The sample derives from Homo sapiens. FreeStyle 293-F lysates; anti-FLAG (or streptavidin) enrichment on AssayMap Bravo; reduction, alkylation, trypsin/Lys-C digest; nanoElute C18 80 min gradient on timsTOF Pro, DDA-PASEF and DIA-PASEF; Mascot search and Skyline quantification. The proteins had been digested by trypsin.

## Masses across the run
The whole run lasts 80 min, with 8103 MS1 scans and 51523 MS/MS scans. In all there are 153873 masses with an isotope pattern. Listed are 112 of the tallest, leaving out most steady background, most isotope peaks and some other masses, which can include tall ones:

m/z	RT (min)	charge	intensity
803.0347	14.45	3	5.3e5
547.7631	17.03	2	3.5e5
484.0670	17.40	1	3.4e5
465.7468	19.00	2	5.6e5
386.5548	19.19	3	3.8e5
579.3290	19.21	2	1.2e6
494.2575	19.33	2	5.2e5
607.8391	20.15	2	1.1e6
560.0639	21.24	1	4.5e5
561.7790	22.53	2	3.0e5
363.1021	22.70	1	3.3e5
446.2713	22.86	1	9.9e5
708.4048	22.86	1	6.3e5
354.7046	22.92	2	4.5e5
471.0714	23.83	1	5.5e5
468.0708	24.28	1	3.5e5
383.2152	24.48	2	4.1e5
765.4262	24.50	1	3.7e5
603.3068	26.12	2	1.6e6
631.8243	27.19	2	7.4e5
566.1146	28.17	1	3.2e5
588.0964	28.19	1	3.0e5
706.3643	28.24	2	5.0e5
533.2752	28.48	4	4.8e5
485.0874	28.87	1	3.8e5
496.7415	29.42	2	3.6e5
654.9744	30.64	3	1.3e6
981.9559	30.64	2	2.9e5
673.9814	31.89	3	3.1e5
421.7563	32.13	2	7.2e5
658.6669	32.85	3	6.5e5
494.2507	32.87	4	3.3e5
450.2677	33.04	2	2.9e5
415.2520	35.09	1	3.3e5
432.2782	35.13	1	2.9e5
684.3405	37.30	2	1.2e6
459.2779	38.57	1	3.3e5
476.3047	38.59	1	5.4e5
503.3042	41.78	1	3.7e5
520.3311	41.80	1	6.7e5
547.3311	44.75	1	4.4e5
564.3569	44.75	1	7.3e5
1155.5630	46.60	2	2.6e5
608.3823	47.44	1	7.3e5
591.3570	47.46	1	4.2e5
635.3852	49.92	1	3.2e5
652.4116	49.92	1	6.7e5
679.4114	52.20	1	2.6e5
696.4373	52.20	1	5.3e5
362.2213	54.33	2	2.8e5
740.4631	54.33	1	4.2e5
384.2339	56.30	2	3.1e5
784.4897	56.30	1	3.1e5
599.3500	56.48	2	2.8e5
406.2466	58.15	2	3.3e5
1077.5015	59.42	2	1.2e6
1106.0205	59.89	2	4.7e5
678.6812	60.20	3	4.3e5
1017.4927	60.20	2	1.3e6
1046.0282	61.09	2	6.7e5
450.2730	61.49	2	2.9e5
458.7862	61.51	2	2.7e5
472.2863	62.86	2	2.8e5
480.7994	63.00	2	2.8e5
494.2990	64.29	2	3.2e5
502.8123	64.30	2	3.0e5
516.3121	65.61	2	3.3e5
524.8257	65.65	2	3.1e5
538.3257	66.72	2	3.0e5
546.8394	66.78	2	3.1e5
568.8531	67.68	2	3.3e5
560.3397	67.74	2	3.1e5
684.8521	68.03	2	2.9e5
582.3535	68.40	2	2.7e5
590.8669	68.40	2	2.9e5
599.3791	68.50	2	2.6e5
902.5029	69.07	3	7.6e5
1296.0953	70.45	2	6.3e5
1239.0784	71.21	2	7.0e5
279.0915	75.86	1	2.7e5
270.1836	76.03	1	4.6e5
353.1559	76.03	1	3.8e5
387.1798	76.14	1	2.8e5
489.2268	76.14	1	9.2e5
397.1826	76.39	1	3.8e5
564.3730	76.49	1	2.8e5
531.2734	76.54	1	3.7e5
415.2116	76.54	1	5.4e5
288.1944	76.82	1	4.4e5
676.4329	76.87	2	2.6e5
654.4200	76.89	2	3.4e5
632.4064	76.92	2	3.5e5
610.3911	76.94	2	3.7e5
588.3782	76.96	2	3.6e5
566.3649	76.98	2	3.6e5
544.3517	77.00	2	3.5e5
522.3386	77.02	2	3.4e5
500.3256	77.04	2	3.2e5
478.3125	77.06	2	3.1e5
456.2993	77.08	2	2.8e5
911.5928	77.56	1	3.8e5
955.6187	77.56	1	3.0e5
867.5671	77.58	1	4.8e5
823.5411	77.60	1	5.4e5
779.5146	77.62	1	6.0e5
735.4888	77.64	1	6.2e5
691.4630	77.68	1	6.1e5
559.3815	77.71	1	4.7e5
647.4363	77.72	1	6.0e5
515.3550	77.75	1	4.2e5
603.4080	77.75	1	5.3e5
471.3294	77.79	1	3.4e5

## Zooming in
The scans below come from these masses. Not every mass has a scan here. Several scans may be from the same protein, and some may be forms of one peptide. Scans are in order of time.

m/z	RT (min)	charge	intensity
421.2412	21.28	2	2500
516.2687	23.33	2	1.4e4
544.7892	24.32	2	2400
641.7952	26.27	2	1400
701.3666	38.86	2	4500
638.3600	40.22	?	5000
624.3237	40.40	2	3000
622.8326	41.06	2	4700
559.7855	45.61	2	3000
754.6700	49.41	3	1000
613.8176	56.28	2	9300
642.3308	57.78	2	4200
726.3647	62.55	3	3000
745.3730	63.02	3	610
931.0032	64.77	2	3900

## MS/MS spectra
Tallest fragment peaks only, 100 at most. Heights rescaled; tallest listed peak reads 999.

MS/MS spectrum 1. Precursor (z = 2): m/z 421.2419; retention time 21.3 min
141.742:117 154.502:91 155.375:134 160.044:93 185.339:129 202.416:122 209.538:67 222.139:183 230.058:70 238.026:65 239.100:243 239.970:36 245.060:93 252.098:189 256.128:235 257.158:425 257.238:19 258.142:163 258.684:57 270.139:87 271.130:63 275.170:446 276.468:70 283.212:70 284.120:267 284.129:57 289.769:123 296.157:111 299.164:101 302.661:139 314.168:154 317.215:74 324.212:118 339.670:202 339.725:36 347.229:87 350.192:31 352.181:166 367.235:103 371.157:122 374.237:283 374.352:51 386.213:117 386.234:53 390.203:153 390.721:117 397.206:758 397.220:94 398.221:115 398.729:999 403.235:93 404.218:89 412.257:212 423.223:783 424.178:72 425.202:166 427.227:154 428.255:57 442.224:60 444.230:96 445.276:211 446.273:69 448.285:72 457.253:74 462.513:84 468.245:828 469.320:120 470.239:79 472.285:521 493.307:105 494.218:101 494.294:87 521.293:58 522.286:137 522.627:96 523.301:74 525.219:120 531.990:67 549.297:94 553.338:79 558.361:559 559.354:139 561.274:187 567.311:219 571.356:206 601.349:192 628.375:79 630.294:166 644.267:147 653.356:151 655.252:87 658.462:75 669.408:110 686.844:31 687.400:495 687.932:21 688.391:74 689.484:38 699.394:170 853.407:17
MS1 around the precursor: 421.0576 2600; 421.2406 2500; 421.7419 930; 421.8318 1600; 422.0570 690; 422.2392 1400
Matched peaks:
y2-NH3 258.142
y2 275.170
b6-NH3++ 339.670
y3 374.237
b3 397.206
y4-NH3 428.255
y4 445.276
b4 468.245
b5-H2O 549.297
b5 567.311
Best match: MHKAVQK, probability 60%

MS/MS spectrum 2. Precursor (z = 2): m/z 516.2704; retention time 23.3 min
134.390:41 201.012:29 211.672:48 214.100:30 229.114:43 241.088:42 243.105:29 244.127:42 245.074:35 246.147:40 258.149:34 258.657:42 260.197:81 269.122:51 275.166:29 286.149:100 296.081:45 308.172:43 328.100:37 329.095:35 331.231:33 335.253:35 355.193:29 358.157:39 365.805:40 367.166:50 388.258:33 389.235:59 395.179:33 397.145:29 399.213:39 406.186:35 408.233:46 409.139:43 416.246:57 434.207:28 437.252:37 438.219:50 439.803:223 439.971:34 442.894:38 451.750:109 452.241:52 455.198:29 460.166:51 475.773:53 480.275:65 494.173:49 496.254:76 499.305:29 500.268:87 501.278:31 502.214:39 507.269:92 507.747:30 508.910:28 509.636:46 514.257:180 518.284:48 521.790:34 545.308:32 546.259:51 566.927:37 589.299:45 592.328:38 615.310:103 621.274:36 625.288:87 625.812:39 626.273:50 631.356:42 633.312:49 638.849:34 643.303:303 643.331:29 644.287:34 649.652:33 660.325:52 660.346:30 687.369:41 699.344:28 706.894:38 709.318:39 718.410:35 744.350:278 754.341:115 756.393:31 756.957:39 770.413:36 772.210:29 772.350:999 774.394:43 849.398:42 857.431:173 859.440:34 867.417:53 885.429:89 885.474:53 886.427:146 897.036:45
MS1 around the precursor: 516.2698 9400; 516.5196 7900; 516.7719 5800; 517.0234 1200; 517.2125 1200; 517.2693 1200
Matched peaks:
int DE 245.074
y2 260.197
b2-NH3 269.122
b2 286.149
y3 389.235
b7-H2O++ 434.207
y7++ 451.750
b4-H2O 496.254
y4-H2O 500.268
parent-H2O++ 507.269
b4 514.257
y4 518.284
y5-H2O 615.310
b5-H2O 625.288
b5-NH3 626.273
y5 633.312
b5 643.303
a6 744.350
b6-H2O 754.341
b6 772.350
a7 857.431
b7-H2O 867.417
b7 885.429
y7-NH3 885.474
Best match: ERLDEELK, probability 99%

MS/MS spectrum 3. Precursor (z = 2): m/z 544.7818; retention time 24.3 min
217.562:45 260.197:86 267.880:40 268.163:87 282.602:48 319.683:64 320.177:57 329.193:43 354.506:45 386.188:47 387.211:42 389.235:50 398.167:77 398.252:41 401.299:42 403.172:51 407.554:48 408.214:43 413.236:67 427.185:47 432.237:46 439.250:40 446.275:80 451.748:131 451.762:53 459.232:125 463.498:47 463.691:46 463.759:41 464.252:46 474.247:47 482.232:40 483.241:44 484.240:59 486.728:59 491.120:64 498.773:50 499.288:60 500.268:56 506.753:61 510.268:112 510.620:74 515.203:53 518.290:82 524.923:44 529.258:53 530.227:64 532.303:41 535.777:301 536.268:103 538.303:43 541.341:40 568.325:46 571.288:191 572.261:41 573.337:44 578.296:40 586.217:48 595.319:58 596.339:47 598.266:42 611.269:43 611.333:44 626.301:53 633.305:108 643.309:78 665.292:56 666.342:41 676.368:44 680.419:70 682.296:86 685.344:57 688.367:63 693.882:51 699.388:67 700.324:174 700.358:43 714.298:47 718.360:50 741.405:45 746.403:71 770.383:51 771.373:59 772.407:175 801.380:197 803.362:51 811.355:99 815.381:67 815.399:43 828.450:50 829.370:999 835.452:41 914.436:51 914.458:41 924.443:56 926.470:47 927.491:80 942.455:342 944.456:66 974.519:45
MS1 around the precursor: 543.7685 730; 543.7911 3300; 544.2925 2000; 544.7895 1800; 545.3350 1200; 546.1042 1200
Relative to scan 2, the neutral mass is about 57.02 Da heavier. Shared peaks include scan 2's y2, y3, y4, y5 and y7++. Moved by the same mass: that scan's b4 to 571.288, b5 to 700.324, b6 to 829.370, b7 to 942.455.
Matched peaks:
y2 260.197
y3 389.235
y7++ 451.748
y4-H2O 500.268
y4 518.290
parent-H2O++ 535.777
parent-NH3++ 536.268
b4 571.288
y5 633.305
b5 700.324
y6 746.403
b6-H2O 811.355
b6 829.370
a7 914.458
b7-H2O 924.443
b7 942.455
Best match: (cam)-ERLDEELK, probability 75%; E(cam)RLDEELK, probability 10%
Positional isomers that this scan does not fully resolve.

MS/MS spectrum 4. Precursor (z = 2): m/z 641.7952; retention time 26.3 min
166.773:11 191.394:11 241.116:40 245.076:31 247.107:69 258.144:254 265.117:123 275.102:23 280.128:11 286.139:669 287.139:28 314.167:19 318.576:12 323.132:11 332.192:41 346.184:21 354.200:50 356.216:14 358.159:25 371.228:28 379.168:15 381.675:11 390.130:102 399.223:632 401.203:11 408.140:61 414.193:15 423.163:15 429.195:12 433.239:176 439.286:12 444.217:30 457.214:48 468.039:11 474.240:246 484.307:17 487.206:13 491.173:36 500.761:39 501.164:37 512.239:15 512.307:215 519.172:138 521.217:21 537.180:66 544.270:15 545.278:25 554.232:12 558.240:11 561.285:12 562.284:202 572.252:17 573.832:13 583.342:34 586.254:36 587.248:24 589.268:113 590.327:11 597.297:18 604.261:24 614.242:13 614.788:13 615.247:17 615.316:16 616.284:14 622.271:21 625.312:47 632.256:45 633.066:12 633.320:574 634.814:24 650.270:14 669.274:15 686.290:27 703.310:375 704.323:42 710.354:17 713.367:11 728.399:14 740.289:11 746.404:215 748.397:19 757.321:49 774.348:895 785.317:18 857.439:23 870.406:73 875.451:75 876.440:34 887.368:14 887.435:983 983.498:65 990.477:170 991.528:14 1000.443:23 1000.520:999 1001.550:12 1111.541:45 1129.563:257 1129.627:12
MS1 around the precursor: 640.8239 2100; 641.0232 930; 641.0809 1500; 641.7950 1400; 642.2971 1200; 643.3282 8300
Matched peaks:
a2 265.117
b2-H2O 275.102
y3 332.192
int DEL 358.159
b3-H2O 390.130
b3 408.140
int DELA 429.195
y4 433.239
b4-H2O 519.172
b4 537.180
y5-H2O 544.270
y5 562.284
y6-H2O 615.316
y6-NH3 616.284
a5 622.271
b5-H2O 632.256
y6 633.320
b5 650.270
y7-H2O 728.399
y7 746.404
y8-H2O 857.439
y8 875.451
y9 990.477
Best match: EYDELAETQGK, probability 98%

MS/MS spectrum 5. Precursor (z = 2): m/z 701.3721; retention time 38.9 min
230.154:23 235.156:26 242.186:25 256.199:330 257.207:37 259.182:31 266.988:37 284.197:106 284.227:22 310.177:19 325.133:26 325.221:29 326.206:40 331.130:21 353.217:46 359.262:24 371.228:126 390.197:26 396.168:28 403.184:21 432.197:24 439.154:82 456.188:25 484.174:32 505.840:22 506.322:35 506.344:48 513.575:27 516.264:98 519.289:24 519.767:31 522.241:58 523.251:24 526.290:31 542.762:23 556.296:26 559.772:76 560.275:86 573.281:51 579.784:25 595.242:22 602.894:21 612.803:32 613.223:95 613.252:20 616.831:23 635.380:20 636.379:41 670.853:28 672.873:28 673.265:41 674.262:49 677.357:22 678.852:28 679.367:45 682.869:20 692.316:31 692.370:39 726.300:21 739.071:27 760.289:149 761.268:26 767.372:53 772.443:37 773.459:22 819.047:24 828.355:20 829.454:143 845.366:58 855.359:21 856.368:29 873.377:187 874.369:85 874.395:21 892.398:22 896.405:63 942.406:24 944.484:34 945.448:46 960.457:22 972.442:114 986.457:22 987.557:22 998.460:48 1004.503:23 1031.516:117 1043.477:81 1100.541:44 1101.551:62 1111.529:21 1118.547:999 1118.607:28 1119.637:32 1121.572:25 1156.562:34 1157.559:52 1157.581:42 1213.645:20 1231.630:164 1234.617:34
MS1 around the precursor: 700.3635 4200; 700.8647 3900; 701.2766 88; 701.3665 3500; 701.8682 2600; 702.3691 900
Matched peaks:
a2 256.199
b2 284.197
b3-H2O 353.217
y3 359.262
b3 371.228
int ISSD 403.184
int DGHE 439.154
y9++ 516.264
b9++ 522.241
y10++ 559.772
y10++ M+1 560.275
b5 573.281
y5 635.380
parent-H2O++ 692.370
b7 767.372
y6 772.443
y7 829.454
b8 896.405
y8 944.484
y9 1031.516
b9 1043.477
y10-H2O 1100.541
y10 1118.547
b10 1156.562
y11 1231.630
Best match: (cam)-LISSDGHEFIVK, probability 80%

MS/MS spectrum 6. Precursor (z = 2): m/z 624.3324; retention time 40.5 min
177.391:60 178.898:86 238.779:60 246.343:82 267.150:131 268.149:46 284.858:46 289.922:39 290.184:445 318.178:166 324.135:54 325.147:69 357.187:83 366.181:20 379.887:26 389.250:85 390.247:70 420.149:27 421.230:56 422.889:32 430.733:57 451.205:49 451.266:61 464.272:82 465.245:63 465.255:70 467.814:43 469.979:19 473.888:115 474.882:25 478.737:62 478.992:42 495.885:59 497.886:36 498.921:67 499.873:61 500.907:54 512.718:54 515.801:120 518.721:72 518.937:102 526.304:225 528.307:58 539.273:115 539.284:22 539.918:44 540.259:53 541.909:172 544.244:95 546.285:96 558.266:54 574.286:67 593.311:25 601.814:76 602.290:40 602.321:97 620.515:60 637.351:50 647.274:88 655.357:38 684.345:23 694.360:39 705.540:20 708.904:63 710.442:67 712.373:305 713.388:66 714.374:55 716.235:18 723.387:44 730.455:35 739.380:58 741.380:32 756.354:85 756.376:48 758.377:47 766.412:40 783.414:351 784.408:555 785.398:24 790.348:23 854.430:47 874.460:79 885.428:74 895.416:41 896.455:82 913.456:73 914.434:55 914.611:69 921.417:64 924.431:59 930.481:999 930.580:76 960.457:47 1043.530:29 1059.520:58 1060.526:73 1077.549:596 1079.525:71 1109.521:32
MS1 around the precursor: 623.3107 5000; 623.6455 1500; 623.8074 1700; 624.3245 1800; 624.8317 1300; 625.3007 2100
Matched peaks:
a2 290.184
b2 318.178
int FFA 366.181
y3 389.250
b3 465.245
y4 526.304
y9++ 539.273
b5 593.311
y5-H2O 637.351
y5 655.357
y6-H2O 694.360
y6 712.373
y7 783.414
y8-NH3 913.456
y8 930.481
b8 960.457
y9-H2O 1059.520
y9-NH3 1060.526
y9 1077.549
Best match: (cam)-LFFAGEHTIR, probability 75%

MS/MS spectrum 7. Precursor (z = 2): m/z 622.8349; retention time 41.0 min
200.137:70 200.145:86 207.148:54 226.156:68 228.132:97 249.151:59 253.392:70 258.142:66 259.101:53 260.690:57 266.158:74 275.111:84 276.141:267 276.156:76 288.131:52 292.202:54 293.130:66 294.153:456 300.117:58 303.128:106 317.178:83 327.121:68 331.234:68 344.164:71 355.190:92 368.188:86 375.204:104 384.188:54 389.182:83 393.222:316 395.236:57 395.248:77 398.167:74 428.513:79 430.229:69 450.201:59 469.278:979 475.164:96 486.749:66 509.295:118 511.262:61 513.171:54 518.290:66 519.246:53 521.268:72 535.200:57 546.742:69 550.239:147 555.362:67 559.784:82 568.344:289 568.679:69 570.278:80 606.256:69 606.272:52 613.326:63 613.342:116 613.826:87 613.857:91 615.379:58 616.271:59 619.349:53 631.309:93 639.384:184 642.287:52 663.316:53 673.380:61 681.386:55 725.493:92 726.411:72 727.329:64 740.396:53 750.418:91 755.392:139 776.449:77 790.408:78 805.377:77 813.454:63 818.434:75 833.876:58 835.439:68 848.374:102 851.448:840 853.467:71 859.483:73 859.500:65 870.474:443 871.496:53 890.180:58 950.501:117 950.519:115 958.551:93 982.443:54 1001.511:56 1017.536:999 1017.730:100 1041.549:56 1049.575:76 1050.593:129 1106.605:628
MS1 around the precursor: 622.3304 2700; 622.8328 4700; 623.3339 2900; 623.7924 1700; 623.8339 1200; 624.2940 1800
Matched peaks:
a2 200.137
y2-H2O 226.156
b2 228.132
int GSSA 303.128
b3 375.204
y4 469.278
b5 519.246
y5 568.344
parent-H2O++ 613.826
y6 639.384
y7 726.411
y8 813.454
y9 870.474
b10 1001.511
y10 1017.536
Best match: (cam)-GIFGSSAVPQPK, probability 70%

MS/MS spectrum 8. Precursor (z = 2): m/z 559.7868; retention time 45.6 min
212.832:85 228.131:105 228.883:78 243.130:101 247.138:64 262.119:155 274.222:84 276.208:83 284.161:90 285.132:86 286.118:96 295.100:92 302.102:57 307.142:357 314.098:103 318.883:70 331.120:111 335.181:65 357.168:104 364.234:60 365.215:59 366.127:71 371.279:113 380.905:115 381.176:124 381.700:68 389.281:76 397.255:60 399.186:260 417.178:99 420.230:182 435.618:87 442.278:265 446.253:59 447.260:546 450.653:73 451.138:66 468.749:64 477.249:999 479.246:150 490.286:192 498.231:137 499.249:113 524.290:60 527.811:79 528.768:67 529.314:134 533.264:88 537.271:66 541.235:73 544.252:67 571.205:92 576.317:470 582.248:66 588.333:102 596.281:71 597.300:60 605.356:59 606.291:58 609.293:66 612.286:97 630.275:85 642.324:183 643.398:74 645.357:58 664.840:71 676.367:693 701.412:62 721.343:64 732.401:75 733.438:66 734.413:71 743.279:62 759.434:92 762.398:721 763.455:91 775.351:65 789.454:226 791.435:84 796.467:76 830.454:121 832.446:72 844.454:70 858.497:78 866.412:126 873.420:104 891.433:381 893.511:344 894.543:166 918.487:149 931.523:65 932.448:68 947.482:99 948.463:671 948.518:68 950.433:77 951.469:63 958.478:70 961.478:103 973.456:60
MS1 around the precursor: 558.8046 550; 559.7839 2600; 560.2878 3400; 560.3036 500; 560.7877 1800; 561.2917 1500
Matched peaks:
y2 307.142
y6++ 381.700
y3 420.230
y4 477.249
y5 606.291
b5 642.324
y6 762.398
Best match: WLGREGLC(cam)K, probability 85%
Likely interfering peptide: SNELWTEIK/2 at m/z 560.29, with y4 490.286, y5 676.367, y6 789.454, y7 918.487, b8 973.456

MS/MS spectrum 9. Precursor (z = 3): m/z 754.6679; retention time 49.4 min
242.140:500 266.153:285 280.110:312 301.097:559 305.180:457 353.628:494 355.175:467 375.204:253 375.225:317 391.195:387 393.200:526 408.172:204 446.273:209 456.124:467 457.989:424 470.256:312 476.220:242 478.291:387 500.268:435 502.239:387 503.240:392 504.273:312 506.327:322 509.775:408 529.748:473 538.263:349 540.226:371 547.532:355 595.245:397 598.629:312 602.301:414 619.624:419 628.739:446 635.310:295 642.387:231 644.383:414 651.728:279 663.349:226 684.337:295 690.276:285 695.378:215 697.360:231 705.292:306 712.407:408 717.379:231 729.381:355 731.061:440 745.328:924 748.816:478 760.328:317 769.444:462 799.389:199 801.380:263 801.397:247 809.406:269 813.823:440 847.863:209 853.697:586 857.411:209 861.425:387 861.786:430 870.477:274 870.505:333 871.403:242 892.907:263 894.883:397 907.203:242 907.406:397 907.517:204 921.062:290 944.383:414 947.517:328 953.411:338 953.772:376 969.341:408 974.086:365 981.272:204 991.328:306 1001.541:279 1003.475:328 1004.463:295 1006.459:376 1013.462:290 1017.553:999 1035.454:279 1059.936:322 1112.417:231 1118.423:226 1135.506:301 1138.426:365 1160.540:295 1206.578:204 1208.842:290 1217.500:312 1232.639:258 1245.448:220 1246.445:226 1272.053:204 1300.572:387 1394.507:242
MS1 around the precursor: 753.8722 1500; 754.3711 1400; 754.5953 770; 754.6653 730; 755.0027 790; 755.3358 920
Matched peaks:
y9-H2O++ 500.268
y6-NH3 695.378
y6 712.407
y7 769.444
y8 870.477
b15++ 944.383
b7 969.341
y9 1017.553
b17-H2O++ 1035.454
b9 1245.448
b9 M+1 1246.445
Best match: (cam)-HWDQDDDFEFTGSHLTVR, probability 25%

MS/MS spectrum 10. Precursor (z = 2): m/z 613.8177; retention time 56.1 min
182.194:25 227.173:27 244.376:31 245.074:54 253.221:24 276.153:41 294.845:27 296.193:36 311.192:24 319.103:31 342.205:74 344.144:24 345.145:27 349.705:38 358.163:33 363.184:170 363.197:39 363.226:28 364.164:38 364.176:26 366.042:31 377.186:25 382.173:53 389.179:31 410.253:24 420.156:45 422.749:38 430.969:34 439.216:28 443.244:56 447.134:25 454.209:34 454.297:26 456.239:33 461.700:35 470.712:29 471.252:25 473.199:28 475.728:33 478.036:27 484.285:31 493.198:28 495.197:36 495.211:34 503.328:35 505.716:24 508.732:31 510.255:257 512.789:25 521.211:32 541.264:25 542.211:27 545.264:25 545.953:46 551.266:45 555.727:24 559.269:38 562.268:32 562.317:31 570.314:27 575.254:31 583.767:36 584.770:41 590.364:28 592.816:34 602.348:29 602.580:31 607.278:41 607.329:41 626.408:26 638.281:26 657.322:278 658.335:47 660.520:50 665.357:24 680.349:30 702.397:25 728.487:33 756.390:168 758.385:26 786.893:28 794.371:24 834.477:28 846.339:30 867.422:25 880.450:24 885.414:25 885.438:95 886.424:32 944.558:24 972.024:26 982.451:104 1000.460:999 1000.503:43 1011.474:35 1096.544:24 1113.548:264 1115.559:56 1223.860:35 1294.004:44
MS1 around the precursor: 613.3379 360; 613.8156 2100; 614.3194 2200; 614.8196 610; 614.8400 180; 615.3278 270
Matched peaks:
b2 227.173
int DE 245.074
y2 276.153
b3 342.205
int DEV 344.144
int LDE 358.163
y3 363.184
int FFS-H2O 364.164
int FFS 382.173
b4 471.252
y4 510.255
b5 570.314
y5 657.322
y6 756.390
y7-H2O 867.422
y7 885.438
y8-H2O 982.451
y8 1000.460
y9 1113.548
Best match: LLDEVFFSEK, probability 99%

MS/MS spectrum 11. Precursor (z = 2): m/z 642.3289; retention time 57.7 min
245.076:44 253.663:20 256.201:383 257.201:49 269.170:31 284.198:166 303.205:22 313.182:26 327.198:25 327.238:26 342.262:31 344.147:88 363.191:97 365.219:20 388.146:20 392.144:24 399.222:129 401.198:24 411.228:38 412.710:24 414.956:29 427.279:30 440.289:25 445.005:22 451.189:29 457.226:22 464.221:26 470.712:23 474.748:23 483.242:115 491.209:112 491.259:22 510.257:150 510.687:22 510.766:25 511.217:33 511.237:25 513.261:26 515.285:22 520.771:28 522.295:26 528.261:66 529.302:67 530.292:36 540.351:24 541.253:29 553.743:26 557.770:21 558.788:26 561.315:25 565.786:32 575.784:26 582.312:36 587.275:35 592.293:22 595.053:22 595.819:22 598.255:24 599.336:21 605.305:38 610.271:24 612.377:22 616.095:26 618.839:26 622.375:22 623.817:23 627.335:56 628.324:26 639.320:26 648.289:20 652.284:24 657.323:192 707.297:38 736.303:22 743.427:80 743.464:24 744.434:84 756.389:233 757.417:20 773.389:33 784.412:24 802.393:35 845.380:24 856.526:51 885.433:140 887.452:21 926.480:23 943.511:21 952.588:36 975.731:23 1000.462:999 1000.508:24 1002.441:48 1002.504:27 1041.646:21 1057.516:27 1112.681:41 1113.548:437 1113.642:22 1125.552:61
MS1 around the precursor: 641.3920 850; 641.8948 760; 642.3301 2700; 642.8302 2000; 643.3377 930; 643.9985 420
Compared with scan 10, the neutral mass is about 57.02 Da heavier. Shared peaks include scan 10's y3, y4, y5, y6, y7, y8 and y9. Shifted by that mass: that scan's b2 to 284.198, b3 to 399.222, b5 to 627.335.
Matched peaks:
int DE 245.076
a2 256.201
b2 284.198
int DEV 344.147
y3 363.191
b3 399.222
int LDEV 457.226
y4 510.257
int FFSE 511.217
b4 528.261
a5 599.336
b5 627.335
y5-H2O 639.320
y5 657.323
y6 756.389
y7 885.433
y8 1000.462
y9 1113.548
Best match: (cam)-LLDEVFFSEK, probability 85%

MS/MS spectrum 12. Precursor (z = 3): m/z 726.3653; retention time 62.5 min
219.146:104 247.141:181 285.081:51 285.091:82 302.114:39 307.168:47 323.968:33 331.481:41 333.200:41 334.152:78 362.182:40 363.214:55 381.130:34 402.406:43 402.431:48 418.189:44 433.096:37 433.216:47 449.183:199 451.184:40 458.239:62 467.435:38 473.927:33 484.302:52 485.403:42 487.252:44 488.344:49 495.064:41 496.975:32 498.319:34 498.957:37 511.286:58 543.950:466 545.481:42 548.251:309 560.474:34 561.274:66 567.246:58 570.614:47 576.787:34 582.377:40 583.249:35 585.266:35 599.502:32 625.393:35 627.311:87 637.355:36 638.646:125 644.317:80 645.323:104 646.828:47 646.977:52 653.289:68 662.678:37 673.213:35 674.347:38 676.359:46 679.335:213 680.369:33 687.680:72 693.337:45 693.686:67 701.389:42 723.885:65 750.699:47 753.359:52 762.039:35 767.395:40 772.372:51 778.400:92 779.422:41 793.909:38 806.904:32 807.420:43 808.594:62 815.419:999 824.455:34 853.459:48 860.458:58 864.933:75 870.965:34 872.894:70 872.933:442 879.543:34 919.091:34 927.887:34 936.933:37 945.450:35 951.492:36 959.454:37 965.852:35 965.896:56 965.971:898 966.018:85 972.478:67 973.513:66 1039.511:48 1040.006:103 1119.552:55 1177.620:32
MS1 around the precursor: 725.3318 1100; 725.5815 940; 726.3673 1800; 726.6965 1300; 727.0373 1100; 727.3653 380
Matched peaks:
a2 219.146
b2 247.141
int WD 302.114
int FW 334.152
b3 433.216
int FWD 449.183
y9++ 458.239
int PSVNL 511.286
b4 548.251
y18+++ 644.317
y7 679.335
y19+++ 693.337
y8 778.400
y16-NH3++ 806.904
y16++ 815.419
y17++ 872.933
b8 945.450
y18++ 965.971
y10 972.478
y19++ 1039.511
y19++ M+1 1040.006
y11 1119.552
Best match: VFWDPSVNLFGHVGSTTASR, probability 99%

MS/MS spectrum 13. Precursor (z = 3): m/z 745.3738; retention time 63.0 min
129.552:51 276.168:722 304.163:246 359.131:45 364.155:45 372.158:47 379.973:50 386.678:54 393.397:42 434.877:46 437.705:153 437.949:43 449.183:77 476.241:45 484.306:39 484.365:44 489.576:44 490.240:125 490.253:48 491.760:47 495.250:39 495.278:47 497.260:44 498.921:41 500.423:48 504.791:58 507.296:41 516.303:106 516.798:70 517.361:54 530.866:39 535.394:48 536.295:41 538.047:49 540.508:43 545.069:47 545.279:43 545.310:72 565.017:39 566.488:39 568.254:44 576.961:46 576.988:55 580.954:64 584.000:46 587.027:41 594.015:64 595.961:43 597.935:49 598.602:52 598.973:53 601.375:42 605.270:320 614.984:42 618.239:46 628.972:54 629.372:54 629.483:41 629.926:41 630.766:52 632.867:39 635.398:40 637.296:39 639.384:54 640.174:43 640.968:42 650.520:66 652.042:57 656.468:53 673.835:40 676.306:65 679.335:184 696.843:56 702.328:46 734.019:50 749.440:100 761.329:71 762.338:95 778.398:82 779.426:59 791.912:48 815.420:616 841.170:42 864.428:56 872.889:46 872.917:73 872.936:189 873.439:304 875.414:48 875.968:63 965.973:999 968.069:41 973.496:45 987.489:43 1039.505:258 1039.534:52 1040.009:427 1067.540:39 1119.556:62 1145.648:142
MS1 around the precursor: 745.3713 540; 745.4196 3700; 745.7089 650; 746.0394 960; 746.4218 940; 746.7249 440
Matched peaks:
a2 276.168
b2 304.163
int FWD 449.183
b3 490.240
b4 605.270
y13++ 673.835
y7 679.335
b5 702.328
y8 778.398
y16++ 815.420
y17-NH3++ 864.428
y17++ 872.936
y17++ M+1 873.439
y18++ 965.973
y19++ 1039.505
y19++ M+1 1040.009
y11 1119.556
Best match: (cam)-VFWDPSVNLFGHVGSTTASR, probability 35%

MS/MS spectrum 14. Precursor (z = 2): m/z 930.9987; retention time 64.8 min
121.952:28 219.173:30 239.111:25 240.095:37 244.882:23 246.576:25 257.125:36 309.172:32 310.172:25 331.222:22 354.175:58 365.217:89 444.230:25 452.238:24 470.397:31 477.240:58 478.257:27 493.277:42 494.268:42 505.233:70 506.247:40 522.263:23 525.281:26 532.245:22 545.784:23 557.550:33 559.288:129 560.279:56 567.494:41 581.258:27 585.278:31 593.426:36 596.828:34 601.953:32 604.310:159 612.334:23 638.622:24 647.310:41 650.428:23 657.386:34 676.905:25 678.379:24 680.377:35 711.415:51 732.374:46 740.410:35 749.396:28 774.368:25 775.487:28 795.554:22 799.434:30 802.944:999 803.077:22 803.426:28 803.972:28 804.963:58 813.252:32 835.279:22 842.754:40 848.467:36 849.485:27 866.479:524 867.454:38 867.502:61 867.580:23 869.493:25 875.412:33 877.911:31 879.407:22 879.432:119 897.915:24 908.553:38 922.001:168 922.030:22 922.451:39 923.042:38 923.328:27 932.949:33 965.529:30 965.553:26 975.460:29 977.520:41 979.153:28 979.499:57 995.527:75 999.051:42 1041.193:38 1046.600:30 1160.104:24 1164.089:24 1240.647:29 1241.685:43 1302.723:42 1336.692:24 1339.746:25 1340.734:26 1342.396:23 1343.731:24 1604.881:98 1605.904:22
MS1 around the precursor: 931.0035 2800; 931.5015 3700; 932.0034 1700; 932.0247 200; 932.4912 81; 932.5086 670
Matched peaks:
b2-H2O 239.111
b2-NH3 240.095
b2 257.125
b3 354.175
int PPAV 365.217
y3-H2O 444.230
int PPAVQ 493.277
b5-NH3 505.233
b5 522.263
y4 559.288
b6-NH3 604.310
y10-NH3++ 612.334
b7-NH3 732.374
b7 749.396
y14++ 802.944
y7-H2O 848.467
y7 866.479
b8-NH3 879.432
parent-H2O++ 922.001
y8 965.553
b9-H2O 977.520
b9 995.527
b12 1302.723
y11 1339.746
y14 1604.881
Best match: QQPPAVQFVPPLPEWK, probability 90%

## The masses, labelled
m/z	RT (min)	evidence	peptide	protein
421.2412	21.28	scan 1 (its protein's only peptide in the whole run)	MHKAVQK (uncertain)	CDC5L, if the peptide is right (rests on one peptide)
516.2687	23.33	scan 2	ERLDEELK	PAM16 (or a close relative)
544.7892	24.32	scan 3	(cam)-ERLDEELK (site uncertain)	PAM16 (or a close relative)
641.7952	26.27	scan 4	EYDELAETQGK	KDM1A
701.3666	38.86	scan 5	(cam)-LISSDGHEFIVK (uncertain)	ELOC, if the peptide is right
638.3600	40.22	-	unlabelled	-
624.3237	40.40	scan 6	(cam)-LFFAGEHTIR (uncertain)	KDM1A, if the peptide is right
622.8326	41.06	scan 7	(cam)-GIFGSSAVPQPK (uncertain)	KDM1A, if the peptide is right
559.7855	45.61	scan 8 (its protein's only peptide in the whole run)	WLGREGLC(cam)K	KIN (rests on one peptide)
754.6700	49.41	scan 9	(cam)-HWDQDDDFEFTGSHLTVR (only a guess)	KDM1A, if the peptide is right
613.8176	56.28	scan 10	LLDEVFFSEK	PSMA4
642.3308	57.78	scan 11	(cam)-LLDEVFFSEK	PSMA4
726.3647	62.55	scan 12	VFWDPSVNLFGHVGSTTASR	KDM1A
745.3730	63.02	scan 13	(cam)-VFWDPSVNLFGHVGSTTASR (only a guess)	KDM1A, if the peptide is right
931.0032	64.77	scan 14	QQPPAVQFVPPLPEWK	KDM1A

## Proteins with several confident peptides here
- Scans 4, 12 and 14: 3 peptides of Lysine-specific histone demethylase 1A (KDM1A, O60341). These scans cover residues 493-503, 632-647 and 669-688 of its 852 residues. Scans 6, 7, 9 and 13 may belong here too.